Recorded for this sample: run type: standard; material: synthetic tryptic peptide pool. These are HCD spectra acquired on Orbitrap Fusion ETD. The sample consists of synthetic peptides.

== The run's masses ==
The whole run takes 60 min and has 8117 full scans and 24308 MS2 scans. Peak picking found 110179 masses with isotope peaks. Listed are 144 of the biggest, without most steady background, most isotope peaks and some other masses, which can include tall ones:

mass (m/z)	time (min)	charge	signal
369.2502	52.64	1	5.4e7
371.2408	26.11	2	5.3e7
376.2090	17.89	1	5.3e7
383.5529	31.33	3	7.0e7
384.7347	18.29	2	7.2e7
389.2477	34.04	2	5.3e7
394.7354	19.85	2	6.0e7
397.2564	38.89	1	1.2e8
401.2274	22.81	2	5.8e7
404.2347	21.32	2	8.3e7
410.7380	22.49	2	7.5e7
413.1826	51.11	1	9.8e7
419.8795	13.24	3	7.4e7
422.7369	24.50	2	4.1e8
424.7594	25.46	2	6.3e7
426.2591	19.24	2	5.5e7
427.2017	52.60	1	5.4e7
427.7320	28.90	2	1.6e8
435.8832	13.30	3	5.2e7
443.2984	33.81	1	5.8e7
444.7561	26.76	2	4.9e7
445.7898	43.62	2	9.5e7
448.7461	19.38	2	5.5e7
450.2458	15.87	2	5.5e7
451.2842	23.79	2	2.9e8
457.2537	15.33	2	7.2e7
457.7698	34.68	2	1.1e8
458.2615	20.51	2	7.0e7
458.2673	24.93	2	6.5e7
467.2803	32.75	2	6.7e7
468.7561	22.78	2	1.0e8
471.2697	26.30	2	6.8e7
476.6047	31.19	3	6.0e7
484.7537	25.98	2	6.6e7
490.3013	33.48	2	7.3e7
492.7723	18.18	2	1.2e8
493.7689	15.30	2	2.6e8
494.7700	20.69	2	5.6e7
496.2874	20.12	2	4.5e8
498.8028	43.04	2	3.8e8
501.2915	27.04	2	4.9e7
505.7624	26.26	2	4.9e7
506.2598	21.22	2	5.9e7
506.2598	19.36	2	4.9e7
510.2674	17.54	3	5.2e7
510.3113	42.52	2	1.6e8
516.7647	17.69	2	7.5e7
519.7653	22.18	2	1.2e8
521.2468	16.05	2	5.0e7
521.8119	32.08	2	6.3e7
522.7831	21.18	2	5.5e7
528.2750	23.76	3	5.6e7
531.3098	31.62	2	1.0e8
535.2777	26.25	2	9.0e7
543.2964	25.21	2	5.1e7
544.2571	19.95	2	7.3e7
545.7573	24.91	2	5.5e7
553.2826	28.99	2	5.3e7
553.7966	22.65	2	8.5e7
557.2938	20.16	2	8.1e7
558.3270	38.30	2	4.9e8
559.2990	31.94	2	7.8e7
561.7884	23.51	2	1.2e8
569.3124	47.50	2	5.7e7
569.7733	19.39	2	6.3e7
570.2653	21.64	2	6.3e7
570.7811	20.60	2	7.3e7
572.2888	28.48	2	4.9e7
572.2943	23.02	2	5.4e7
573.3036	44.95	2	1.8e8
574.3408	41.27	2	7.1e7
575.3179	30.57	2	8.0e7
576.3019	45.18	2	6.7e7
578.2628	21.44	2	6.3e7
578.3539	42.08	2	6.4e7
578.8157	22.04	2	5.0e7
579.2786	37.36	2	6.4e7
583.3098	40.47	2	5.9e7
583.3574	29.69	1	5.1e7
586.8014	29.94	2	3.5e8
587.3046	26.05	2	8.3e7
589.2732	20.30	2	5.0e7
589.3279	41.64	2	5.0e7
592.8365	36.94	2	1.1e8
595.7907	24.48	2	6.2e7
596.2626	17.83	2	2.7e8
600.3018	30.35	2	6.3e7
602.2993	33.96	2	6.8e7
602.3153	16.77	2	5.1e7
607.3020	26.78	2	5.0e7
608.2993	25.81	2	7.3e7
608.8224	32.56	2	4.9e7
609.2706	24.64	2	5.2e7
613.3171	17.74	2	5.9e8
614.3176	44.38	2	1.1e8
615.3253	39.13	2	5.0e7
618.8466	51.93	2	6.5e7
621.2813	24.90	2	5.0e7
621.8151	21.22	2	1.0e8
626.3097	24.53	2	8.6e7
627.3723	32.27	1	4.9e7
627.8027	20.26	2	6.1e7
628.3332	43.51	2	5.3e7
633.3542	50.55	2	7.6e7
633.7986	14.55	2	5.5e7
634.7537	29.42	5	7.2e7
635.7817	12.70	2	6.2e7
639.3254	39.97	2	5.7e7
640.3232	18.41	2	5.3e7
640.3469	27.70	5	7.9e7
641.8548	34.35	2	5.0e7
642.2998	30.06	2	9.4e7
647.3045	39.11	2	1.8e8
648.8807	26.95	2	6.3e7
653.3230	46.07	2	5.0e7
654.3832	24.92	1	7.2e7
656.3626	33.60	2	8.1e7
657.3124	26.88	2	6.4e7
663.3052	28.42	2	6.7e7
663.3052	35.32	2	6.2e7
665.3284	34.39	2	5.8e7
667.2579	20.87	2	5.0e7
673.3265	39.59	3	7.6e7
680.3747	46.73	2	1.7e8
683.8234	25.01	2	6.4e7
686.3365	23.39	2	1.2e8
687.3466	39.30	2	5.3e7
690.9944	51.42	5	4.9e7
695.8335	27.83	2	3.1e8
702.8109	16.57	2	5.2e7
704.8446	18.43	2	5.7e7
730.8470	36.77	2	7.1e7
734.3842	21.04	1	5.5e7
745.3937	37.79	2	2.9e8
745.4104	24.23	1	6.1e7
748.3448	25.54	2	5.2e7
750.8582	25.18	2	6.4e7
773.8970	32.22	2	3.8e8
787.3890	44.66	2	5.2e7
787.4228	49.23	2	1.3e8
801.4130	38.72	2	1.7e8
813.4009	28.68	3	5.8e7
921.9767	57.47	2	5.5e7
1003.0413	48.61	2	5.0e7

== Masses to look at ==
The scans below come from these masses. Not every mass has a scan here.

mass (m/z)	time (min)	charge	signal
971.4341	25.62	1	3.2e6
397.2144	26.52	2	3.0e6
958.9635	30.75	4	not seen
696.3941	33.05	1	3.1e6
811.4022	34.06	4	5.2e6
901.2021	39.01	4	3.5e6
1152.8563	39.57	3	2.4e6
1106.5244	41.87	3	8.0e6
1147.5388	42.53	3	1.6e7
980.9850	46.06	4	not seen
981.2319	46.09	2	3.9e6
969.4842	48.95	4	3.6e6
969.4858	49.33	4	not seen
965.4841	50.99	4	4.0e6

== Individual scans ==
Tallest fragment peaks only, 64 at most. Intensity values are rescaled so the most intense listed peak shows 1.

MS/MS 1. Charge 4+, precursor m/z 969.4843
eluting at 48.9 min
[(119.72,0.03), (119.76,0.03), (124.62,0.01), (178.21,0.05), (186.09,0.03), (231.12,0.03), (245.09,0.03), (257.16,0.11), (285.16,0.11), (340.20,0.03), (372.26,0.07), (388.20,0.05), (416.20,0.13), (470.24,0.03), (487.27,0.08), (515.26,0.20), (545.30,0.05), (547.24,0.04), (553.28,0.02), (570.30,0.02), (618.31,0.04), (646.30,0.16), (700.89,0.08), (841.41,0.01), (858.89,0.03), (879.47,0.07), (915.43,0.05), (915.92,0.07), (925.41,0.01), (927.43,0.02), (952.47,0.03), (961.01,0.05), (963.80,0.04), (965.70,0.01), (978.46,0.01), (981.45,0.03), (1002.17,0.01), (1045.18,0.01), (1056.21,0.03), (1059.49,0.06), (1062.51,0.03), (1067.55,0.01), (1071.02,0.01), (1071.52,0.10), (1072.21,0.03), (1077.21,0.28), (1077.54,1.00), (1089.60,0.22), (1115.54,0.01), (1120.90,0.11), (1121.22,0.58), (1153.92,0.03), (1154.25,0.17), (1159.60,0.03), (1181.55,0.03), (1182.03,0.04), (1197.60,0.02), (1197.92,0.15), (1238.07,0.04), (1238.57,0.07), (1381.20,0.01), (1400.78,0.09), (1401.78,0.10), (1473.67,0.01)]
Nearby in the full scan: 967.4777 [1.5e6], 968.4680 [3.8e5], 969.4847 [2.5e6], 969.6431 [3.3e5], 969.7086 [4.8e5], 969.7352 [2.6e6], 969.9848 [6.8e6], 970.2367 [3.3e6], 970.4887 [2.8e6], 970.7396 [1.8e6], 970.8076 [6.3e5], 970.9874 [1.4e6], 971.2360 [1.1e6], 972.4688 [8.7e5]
Hits:
#1 AGGVMVMPEGADTVSRPSPDYPM(+15.99)LPTIPLSAFSDPKK - fairly high, 90%
Labelled peaks:
- 186.09: b3
- 257.16: a4
- 285.16: b4
- 372.26: y3
- 388.20: y7-NH3++
- 416.20: b5
- 487.27: a6
- 515.26: b6
- 545.30: y10++
- 618.31: a7
- 646.30: b7
- 700.89: y13++
- 879.47: y8
- 961.01: y17++
- 1059.49: b21++
- 1077.21: y30+++
- 1077.54: y30+++ 13C
- 1089.60: y10
- 1120.90: y31+++
- 1153.92: y32+++
- 1181.55: b23++
- 1182.03: b23++ 13C
- 1197.60: y33+++
- 1238.07: b24++
- 1238.57: b24++ 13C
- 1400.78: y13
- 1401.78: y13 13C

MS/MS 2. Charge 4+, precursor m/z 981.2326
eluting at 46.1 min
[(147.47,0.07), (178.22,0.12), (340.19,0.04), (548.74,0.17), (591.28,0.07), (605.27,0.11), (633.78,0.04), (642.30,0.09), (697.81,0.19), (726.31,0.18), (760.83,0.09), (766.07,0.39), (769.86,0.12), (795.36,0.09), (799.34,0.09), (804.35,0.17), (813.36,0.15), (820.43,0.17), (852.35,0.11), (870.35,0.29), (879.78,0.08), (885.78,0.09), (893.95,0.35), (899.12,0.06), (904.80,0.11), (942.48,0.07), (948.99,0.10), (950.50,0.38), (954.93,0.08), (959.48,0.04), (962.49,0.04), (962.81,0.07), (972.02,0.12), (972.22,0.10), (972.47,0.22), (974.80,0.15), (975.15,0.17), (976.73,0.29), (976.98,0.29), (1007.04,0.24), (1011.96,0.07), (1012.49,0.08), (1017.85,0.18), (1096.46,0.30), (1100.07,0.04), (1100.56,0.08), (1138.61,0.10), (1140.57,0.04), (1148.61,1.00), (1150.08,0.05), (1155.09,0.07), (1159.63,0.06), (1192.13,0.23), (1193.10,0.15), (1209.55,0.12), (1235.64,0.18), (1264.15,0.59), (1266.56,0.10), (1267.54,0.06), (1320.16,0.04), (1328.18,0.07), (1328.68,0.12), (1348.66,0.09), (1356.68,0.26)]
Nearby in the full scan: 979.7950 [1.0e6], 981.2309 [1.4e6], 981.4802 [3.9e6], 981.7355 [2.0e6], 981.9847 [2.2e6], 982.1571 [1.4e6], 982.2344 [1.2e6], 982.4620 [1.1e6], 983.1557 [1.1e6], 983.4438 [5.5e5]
Hits:
#1 IDC(+57.02)HWSAPELGQGSSPWLLFTSNQAPGGTHKC(+57.02)ILR with an M+1 precursor - fairly high, 85%
#2 other - very low, 15%
Labelled peaks:
- 340.19: int PEL
- 548.74: b9++
- 605.27: b10++
- 633.78: b11++
- 697.81: b12++
- 726.31: b13++
- 760.83: b14-H2O++
- 766.07: y20+++
- 799.34: b6
- 804.35: b15-H2O++
- 813.36: b15++
- 820.43: y15++
- 852.35: b7-H2O
- 870.35: b7
- 885.78: y24+++
- 893.95: y16++
- 904.80: y25+++
- 942.48: y26+++
- 950.50: y17++
- 954.93: b17++
- 976.73: prec-NH3++++
- 976.98: prec-NH3++++ 13C
- 1007.04: y18++
- 1017.85: y28+++
- 1096.46: b9
- 1100.07: y19++
- 1100.56: y19++ 13C
- 1138.61: y10
- 1148.61: y20++
- 1192.13: y21++
- 1209.55: b10
- 1235.64: y22++
- 1264.15: y23++
- 1266.56: b11
- 1328.18: y24++
- 1328.68: y24++ 13C

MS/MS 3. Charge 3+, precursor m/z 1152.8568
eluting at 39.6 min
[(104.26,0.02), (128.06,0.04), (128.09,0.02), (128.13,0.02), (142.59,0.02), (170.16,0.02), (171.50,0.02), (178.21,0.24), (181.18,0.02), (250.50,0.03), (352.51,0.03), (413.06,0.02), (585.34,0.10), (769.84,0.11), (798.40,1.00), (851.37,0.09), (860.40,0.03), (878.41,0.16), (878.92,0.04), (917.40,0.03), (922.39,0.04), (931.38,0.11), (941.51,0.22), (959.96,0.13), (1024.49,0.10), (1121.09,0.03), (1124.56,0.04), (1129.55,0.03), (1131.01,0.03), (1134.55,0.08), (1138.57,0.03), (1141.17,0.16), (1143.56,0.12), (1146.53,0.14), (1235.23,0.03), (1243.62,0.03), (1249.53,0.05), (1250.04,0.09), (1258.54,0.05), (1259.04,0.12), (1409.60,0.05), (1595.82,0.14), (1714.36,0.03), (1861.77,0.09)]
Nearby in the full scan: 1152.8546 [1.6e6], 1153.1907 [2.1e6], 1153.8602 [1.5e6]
Hits:
#1 SLSC(+57.02)SHEQFSFVEYC(+57.02)PPSANSTPASTPELAR - fairly high, 90%
Labelled peaks:
- 585.34: y5
- 769.84: b13++
- 798.40: y16++
- 851.37: b14++
- 878.41: y17++
- 878.92: y17++ 13C
- 922.39: b15-H2O++
- 931.38: b15++
- 941.51: y9
- 959.96: y18++
- 1024.49: y19++
- 1129.55: y11
- 1138.57: y21-H2O++
- 1243.62: y12
- 1249.53: b22-H2O++
- 1250.04: b22-NH3++
- 1258.54: b22++
- 1259.04: b22++ 13C
- 1409.60: b12
- 1595.82: y16
- 1861.77: b15

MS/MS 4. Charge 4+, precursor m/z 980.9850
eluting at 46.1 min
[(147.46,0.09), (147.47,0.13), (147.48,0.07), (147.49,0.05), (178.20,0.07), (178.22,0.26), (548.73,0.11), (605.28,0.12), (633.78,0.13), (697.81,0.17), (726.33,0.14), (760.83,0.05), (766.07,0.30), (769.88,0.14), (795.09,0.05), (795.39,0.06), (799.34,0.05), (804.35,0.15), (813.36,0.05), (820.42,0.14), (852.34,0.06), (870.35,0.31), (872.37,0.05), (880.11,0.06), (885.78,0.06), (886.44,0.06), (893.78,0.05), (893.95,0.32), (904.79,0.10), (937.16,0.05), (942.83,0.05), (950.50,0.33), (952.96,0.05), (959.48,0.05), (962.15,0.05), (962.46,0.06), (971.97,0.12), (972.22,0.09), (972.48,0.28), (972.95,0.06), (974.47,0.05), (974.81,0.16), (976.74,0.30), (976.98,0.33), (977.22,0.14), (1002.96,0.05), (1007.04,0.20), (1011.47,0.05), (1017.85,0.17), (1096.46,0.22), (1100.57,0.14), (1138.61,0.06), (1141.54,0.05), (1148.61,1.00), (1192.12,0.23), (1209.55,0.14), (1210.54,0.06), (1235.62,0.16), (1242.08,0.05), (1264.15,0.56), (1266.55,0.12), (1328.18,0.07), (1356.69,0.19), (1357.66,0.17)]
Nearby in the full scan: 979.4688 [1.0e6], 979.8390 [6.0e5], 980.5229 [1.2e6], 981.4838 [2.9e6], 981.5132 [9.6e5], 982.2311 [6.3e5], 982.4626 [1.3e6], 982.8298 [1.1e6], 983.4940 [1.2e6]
Hits:
#1 IDC(+57.02)HWSAPELGQGSSPWLLFTSNQAPGGTHKC(+57.02)ILR - fairly high, 90%
Labelled peaks:
- 548.73: b9++
- 605.28: b10++
- 633.78: b11++
- 697.81: b12++
- 726.33: b13++
- 760.83: b14-H2O++
- 766.07: y20+++
- 769.88: y14++
- 795.09: y21+++
- 799.34: b6
- 804.35: b15-H2O++
- 813.36: b15++
- 820.42: y15++
- 852.34: b7-H2O
- 870.35: b7
- 885.78: y24+++
- 893.95: y16++
- 904.79: y25+++
- 950.50: y17++
- 976.74: prec-NH3++++
- 1002.96: b18-NH3++
- 1007.04: y18++
- 1011.47: b18++
- 1017.85: y28+++
- 1096.46: b9
- 1138.61: y10
- 1141.54: b20++
- 1148.61: y20++
- 1192.12: y21++
- 1209.55: b10
- 1210.54: b10 13C
- 1264.15: y23++
- 1266.55: b11
- 1328.18: y24++
- 1356.69: y25++

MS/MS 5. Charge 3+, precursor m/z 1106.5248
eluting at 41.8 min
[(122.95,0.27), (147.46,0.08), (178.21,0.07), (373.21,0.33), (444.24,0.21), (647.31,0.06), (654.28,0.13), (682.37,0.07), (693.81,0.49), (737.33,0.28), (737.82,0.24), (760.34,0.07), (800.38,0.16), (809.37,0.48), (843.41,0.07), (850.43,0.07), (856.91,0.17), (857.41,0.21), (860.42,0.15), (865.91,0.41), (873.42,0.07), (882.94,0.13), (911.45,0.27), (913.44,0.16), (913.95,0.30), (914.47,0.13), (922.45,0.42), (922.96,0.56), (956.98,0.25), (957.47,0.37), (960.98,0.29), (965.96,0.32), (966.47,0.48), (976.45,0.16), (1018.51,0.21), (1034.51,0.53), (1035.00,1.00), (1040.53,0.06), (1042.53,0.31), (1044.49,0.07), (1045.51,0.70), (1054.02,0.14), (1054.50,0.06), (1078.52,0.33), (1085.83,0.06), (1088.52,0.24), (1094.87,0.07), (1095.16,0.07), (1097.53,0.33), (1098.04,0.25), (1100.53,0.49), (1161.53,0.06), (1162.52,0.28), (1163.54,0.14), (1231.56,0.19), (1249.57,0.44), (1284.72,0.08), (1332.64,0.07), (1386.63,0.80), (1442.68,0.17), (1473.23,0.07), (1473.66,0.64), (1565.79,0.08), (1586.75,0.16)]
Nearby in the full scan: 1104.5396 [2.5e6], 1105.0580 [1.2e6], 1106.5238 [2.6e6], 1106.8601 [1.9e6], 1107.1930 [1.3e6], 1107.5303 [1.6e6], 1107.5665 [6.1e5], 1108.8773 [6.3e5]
Hits:
#1 SVGGSEHPPQWSPN(+0.98)GVLLSPEDEEELTAPEK with an M+1 precursor - fairly high, 90%
Labelled peaks:
- 373.21: y3
- 444.24: y4
- 654.28: b7
- 693.81: y12++
- 737.33: y13++
- 737.82: y13++ 13C
- 809.37: b16++
- 850.43: y15++
- 856.91: b17-H2O++
- 857.41: b17-NH3++
- 865.91: b17++
- 913.44: b18-H2O++
- 913.95: b18-NH3++
- 922.45: b18++
- 922.96: b18++ 13C
- 956.98: b19-H2O++
- 957.47: b19-NH3++
- 965.96: b19++
- 966.47: b19++ 13C
- 976.45: b10
- 1034.51: y19++
- 1035.00: y19++ 13C
- 1045.51: y9
- 1100.53: prec-NH3+++
- 1162.52: b11
- 1163.54: b11 13C
- 1231.56: b12-H2O
- 1249.57: b12
- 1386.63: y12
- 1473.66: y13
- 1586.75: y14

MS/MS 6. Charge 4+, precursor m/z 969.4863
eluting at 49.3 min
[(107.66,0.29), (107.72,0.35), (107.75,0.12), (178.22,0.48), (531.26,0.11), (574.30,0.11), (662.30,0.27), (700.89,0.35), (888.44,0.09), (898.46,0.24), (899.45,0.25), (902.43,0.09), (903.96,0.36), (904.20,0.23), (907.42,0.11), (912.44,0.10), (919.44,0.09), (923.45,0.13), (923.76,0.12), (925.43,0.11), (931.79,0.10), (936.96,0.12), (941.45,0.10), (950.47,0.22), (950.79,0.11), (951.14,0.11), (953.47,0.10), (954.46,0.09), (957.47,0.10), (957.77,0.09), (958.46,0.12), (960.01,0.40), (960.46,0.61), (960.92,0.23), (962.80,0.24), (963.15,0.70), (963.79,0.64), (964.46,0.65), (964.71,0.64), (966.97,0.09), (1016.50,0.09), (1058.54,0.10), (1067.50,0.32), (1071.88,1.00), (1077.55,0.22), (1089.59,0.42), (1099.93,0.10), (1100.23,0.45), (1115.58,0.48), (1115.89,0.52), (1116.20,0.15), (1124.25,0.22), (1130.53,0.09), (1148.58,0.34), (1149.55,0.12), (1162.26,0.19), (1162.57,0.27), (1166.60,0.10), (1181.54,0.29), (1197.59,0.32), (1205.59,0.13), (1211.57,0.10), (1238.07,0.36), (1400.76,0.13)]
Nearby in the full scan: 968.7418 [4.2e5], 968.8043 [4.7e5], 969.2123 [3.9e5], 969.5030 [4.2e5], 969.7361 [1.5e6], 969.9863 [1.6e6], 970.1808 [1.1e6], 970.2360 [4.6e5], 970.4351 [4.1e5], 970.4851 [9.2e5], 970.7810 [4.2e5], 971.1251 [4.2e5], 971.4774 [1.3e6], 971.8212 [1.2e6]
The same precursor as scan 1 and at about the same time. A modification may sit on another residue here, which would move the fragments between the two sites. Recurring here: that scan's b23++, b24++, y10, y13, y13++ and y33+++.
Hits:
#1 AGGVM(+15.99)VMPEGADTVSRPSPDYPMLPTIPLSAFSDPKK - medium, 70%
#2 AGGVMVM(+15.99)PEGADTVSRPSPDYPMLPTIPLSAFSDPKK - very low, 20%
The fragments leave the site open.
Labelled peaks under the best match:
- 531.26: b6
- 662.30: b7
- 700.89: y13++
- 919.44: b19-H2O++
- 953.47: prec-CH4SO++++
- 1067.50: b21++
- 1071.88: y30+++
- 1089.59: y10
- 1115.58: y31+++
- 1148.58: y32+++
- 1181.54: b23++
- 1197.59: y33+++
- 1238.07: b24++
- 1400.76: y13

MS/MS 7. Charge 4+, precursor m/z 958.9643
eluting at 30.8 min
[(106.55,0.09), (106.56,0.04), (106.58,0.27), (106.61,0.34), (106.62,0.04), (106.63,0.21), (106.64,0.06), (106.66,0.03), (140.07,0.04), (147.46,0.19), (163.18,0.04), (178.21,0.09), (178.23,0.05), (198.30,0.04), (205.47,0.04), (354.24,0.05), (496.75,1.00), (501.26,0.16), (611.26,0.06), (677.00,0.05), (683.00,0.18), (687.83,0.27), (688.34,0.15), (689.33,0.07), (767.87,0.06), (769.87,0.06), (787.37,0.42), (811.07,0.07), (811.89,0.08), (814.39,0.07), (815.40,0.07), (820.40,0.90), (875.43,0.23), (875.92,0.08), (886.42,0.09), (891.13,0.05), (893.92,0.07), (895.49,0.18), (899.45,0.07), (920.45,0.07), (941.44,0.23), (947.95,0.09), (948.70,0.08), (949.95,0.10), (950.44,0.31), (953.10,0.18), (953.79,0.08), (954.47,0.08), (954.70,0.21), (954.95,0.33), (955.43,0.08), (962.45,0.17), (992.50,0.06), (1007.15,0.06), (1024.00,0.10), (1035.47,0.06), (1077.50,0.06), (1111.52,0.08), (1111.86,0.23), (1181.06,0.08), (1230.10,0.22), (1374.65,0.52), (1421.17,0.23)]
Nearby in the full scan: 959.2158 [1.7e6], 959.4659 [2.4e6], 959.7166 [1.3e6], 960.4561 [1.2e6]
Hits:
#1 GRESPRPPDPATDSASKPAEPTDVPTVDFGGAEPQEK - fairly high, 90%
Labelled peaks:
- 496.75: b9++
- 501.26: y4
- 611.26: int PAEPTD
- 683.00: b20+++
- 687.83: y13++
- 688.34: y13++ 13C
- 767.87: b15++
- 787.37: b23+++
- 815.40: y8
- 820.40: b24+++
- 875.43: b17++
- 875.92: b17++ 13C
- 886.42: b26+++
- 893.92: y17++
- 949.95: y18-NH3++
- 950.44: b19-H2O++
- 954.47: prec-H2O++++
- 954.70: prec-NH3++++
- 954.95: prec-NH3++++ 13C
- 962.45: y9
- 992.50: b9
- 1024.00: b20++
- 1077.50: y10
- 1111.52: b33+++
- 1111.86: b33+++ 13C
- 1230.10: b24++
- 1374.65: y13
- 1421.17: y28++

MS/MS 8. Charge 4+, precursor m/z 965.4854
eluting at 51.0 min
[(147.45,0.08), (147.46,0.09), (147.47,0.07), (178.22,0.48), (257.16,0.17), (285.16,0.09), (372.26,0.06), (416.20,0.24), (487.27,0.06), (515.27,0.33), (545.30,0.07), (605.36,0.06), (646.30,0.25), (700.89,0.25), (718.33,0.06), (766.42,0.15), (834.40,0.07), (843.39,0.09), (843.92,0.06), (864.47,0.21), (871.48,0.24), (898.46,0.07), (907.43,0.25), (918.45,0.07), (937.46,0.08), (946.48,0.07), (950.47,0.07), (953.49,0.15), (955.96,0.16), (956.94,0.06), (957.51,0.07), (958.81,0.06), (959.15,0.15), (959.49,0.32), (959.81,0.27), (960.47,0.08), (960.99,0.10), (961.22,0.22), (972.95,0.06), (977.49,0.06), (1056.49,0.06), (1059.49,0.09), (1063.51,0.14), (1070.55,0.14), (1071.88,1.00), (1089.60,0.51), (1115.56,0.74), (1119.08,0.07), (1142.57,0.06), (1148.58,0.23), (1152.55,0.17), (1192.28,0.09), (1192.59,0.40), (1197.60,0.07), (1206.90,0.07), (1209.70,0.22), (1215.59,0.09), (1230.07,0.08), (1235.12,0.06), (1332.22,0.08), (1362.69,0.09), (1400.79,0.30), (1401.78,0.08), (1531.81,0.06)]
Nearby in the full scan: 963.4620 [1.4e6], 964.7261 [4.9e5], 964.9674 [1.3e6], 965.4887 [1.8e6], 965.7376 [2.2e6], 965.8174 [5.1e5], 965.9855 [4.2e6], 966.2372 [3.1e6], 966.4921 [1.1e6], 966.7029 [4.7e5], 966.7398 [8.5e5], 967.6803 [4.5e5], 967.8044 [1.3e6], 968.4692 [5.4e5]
Relative to scan 1, this peptide measures about 16.00 Da lighter. The peaks in common include that scan's b6, b7, b21++, y3, y10, y10++, y13 and y13++. Moved by the same mass, divided by the ion's charge: scan 1's b24++ to 1230.07, y30+++ to 1071.88, y31+++ to 1115.56, y32+++ to 1148.58, y33+++ to 1192.28.
Hits:
#1 AGGVMVMPEGADTVSRPSPDYPMLPTIPLSAFSDPKK - fairly high, 90%
Labelled peaks:
- 257.16: a4
- 285.16: b4
- 372.26: y3
- 416.20: b5
- 487.27: a6
- 515.27: b6
- 545.30: y10++
- 646.30: b7
- 700.89: y13++
- 871.48: y16++
- 960.99: prec-H2O++++
- 961.22: prec-NH3++++
- 977.49: y27+++
- 1059.49: b21++
- 1071.88: y30+++
- 1089.60: y10
- 1115.56: y31+++
- 1142.57: y21-NH3++
- 1148.58: y32+++
- 1192.28: y33+++
- 1230.07: b24++
- 1400.79: y13
- 1401.78: y13 13C

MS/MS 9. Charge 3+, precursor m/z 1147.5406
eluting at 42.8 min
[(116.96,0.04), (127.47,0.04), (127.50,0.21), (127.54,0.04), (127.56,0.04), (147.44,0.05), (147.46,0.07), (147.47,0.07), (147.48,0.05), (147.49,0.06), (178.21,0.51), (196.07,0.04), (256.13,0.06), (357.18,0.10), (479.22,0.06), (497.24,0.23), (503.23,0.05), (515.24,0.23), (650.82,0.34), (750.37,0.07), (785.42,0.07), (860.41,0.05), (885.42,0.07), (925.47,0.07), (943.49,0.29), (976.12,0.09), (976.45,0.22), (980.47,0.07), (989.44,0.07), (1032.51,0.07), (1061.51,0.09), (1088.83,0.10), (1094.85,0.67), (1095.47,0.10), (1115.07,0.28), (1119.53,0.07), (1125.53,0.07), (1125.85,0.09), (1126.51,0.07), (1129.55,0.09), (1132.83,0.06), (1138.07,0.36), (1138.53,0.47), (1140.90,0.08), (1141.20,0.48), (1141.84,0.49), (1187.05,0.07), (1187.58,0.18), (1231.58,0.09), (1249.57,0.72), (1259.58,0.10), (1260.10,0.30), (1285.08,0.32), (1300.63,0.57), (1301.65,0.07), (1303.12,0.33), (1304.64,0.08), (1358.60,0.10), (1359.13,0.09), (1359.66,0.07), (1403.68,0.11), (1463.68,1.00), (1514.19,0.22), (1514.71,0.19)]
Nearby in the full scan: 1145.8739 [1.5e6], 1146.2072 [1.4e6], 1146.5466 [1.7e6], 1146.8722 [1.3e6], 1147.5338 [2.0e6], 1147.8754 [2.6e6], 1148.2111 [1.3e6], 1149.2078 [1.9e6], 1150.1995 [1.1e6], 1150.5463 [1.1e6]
Hits:
#1 SAPSATPIFAPGENC(+57.02)SPAWGAAPAAYDAADTHLR - fairly high, 90%
Labelled peaks:
- 256.13: b3
- 357.18: int PSAT
- 497.24: b6-H2O
- 515.24: b6
- 650.82: y12++
- 750.37: y15++
- 925.47: b10-H2O
- 943.49: b10
- 1061.51: y9
- 1094.85: y32+++
- 1141.84: prec-NH3+++
- 1249.57: y24++
- 1285.08: y25++
- 1300.63: y12
- 1301.65: y12 13C
- 1358.60: y26++
- 1463.68: y28++
- 1514.19: y29++
- 1514.71: y29++ 13C

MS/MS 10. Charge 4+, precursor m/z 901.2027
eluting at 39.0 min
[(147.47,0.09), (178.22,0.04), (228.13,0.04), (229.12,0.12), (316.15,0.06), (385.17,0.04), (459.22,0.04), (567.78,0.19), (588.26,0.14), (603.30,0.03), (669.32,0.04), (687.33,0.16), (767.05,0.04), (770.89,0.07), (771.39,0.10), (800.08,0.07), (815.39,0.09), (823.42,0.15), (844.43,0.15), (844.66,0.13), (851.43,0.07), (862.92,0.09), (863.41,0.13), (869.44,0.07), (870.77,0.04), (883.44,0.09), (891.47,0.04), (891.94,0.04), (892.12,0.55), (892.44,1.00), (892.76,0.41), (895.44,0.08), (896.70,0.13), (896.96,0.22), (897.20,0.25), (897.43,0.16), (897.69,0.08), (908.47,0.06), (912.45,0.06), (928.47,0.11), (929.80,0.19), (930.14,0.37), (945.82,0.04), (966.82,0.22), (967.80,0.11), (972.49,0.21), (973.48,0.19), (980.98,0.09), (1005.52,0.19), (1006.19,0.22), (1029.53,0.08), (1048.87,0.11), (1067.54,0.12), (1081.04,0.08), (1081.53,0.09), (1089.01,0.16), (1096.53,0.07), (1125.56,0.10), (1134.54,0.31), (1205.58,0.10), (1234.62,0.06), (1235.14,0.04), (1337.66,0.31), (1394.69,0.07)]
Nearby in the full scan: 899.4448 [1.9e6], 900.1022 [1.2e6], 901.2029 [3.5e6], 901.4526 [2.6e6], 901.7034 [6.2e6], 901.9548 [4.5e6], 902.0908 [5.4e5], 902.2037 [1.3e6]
Hits:
#1 LDSSGGAVQLPDTSISIHVPEGHVAPGETQQISM(+15.99)K - fairly high, 90%
Labelled peaks:
- 228.13: int VQ
- 229.12: b2
- 316.15: b3
- 385.17: b4-H2O
- 567.78: y10++
- 588.26: b7
- 603.30: y11++
- 669.32: b8-H2O
- 687.33: b8
- 815.39: b9
- 823.42: b25+++
- 851.43: y7
- 862.92: y16++
- 863.41: y16++ 13C
- 892.12: y25+++
- 892.44: y25+++ 13C
- 892.76: y25+++ 13C2
- 896.70: prec-H2O++++
- 896.96: prec-H2O++++ 13C
- 897.20: prec-H2O++++ 13C2
- 912.45: y17++
- 928.47: b10
- 929.80: y26+++
- 930.14: y26+++ 13C
- 972.49: y27+++
- 973.48: y9-CH4SO
- 980.98: y18++
- 1005.52: y28+++
- 1081.04: b22++
- 1081.53: b22++ 13C
- 1134.54: y10
- 1205.58: y11
- 1234.62: b25++
- 1235.14: b25++ 13C
- 1337.66: y25++

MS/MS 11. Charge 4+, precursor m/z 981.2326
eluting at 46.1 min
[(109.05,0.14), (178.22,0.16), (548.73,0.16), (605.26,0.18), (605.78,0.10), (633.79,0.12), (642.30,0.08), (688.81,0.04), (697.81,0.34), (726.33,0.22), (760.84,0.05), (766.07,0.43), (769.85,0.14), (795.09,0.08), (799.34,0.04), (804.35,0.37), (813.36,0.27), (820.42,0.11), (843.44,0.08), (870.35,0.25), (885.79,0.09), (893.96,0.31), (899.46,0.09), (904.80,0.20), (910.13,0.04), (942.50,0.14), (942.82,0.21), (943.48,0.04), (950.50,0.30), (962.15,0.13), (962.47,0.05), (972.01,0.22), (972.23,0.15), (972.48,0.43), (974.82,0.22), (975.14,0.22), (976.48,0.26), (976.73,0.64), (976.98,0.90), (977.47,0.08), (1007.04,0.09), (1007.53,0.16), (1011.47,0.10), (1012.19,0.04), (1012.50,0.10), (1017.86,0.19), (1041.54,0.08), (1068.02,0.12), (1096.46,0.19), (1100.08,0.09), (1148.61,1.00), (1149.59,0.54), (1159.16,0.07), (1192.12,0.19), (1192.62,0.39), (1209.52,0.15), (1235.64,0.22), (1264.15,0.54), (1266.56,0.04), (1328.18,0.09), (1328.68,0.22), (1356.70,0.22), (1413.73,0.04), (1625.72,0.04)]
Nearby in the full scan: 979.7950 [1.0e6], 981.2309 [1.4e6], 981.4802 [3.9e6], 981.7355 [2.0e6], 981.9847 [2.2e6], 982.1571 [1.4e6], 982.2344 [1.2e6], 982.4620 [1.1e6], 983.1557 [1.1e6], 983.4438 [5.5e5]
Hits:
#1 IDC(+57.02)HWSAPELGQGSSPWLLFTSNQAPGGTHKC(+57.02)ILR with an M+1 precursor - medium, 80%
#2 other - very low, 20%
Labelled peaks:
- 548.73: b9++
- 605.26: b10++
- 633.79: b11++
- 688.81: b12-H2O++
- 697.81: b12++
- 726.33: b13++
- 760.84: b14-H2O++
- 766.07: y20+++
- 769.85: b14++
- 795.09: y21+++
- 804.35: b15-H2O++
- 813.36: b15++
- 820.42: y15++
- 870.35: b7
- 885.79: y24+++
- 893.96: y16++
- 904.80: y25+++
- 942.50: y26+++
- 942.82: y26+++ 13C
- 950.50: y17++
- 976.48: prec-H2O++++
- 976.73: prec-NH3++++
- 976.98: prec-NH3++++ 13C
- 1007.04: y18++
- 1007.53: y18++ 13C
- 1011.47: b18++
- 1017.86: y28+++
- 1068.02: b19++
- 1096.46: b9
- 1100.08: y19++
- 1148.61: y20++
- 1192.12: y21++
- 1192.62: y11-NH3
- 1209.52: b10
- 1235.64: y22++
- 1264.15: y23++
- 1266.56: b11
- 1328.18: y24++
- 1328.68: y24++ 13C
- 1356.70: y25++
- 1625.72: b15

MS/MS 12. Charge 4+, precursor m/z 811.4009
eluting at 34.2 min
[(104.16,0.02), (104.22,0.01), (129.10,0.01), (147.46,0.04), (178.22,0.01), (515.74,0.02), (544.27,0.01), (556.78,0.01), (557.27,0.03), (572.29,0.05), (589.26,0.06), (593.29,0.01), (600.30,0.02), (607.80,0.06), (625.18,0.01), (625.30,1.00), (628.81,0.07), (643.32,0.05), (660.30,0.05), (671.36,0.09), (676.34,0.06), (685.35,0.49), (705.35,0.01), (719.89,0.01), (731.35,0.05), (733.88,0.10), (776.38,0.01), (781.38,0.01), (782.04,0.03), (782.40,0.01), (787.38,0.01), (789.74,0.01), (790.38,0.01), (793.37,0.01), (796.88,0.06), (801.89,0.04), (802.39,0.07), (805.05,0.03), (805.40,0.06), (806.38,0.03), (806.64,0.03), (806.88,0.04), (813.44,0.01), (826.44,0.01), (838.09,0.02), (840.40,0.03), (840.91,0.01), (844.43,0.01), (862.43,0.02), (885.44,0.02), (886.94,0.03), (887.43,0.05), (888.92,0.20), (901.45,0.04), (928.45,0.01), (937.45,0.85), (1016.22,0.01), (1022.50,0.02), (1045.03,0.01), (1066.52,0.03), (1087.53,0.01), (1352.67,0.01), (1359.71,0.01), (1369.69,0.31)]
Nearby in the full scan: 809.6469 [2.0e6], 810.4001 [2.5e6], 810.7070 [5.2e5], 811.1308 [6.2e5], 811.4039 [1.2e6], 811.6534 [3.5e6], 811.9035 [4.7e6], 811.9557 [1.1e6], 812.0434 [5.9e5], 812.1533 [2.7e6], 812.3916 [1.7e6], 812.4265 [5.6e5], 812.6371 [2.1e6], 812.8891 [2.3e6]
Hits:
#1 KKGDGVLDSPDSGLPPSPSPSHWGLAAGGGGGER - fairly high, 90%
Labelled peaks:
- 129.10: b2++
- 544.27: y12++
- 556.78: b11++
- 589.26: y7
- 600.30: b12++
- 625.30: y20+++
- 628.81: b13++
- 660.30: y8
- 676.34: b14-H2O++
- 685.35: b14++
- 731.35: y9
- 733.88: b15++
- 781.38: b23+++
- 782.40: b16++
- 796.88: y17++
- 813.44: b8
- 838.09: b25+++
- 840.40: y18++
- 840.91: y18++ 13C
- 844.43: y10
- 885.44: b27+++
- 888.92: y19++
- 901.45: y11
- 928.45: y20-H2O++
- 937.45: y20++
- 1022.50: y22++
- 1087.53: y12
- 1352.67: b14-NH3
- 1369.69: b14

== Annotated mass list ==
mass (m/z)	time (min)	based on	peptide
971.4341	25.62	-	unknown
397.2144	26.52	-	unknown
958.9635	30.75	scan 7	GRESPRPPDPATDSASKPAEPTDVPTVDFGGAEPQEK
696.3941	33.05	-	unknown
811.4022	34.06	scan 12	KKGDGVLDSPDSGLPPSPSPSHWGLAAGGGGGER
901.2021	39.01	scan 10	LDSSGGAVQLPDTSISIHVPEGHVAPGETQQISM(+15.99)K
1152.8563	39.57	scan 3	SLSC(+57.02)SHEQFSFVEYC(+57.02)PPSANSTPASTPELAR
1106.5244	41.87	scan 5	SVGGSEHPPQWSPN(+0.98)GVLLSPEDEEELTAPEK with an M+1 precursor
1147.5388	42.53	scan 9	SAPSATPIFAPGENC(+57.02)SPAWGAAPAAYDAADTHLR
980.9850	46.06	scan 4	IDC(+57.02)HWSAPELGQGSSPWLLFTSNQAPGGTHKC(+57.02)ILR
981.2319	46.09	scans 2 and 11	IDC(+57.02)HWSAPELGQGSSPWLLFTSNQAPGGTHKC(+57.02)ILR with an M+1 precursor
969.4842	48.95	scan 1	AGGVMVMPEGADTVSRPSPDYPM(+15.99)LPTIPLSAFSDPKK
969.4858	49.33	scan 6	AGGVM(+15.99)VMPEGADTVSRPSPDYPMLPTIPLSAFSDPKK (site uncertain)
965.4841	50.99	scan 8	AGGVMVMPEGADTVSRPSPDYPMLPTIPLSAFSDPKK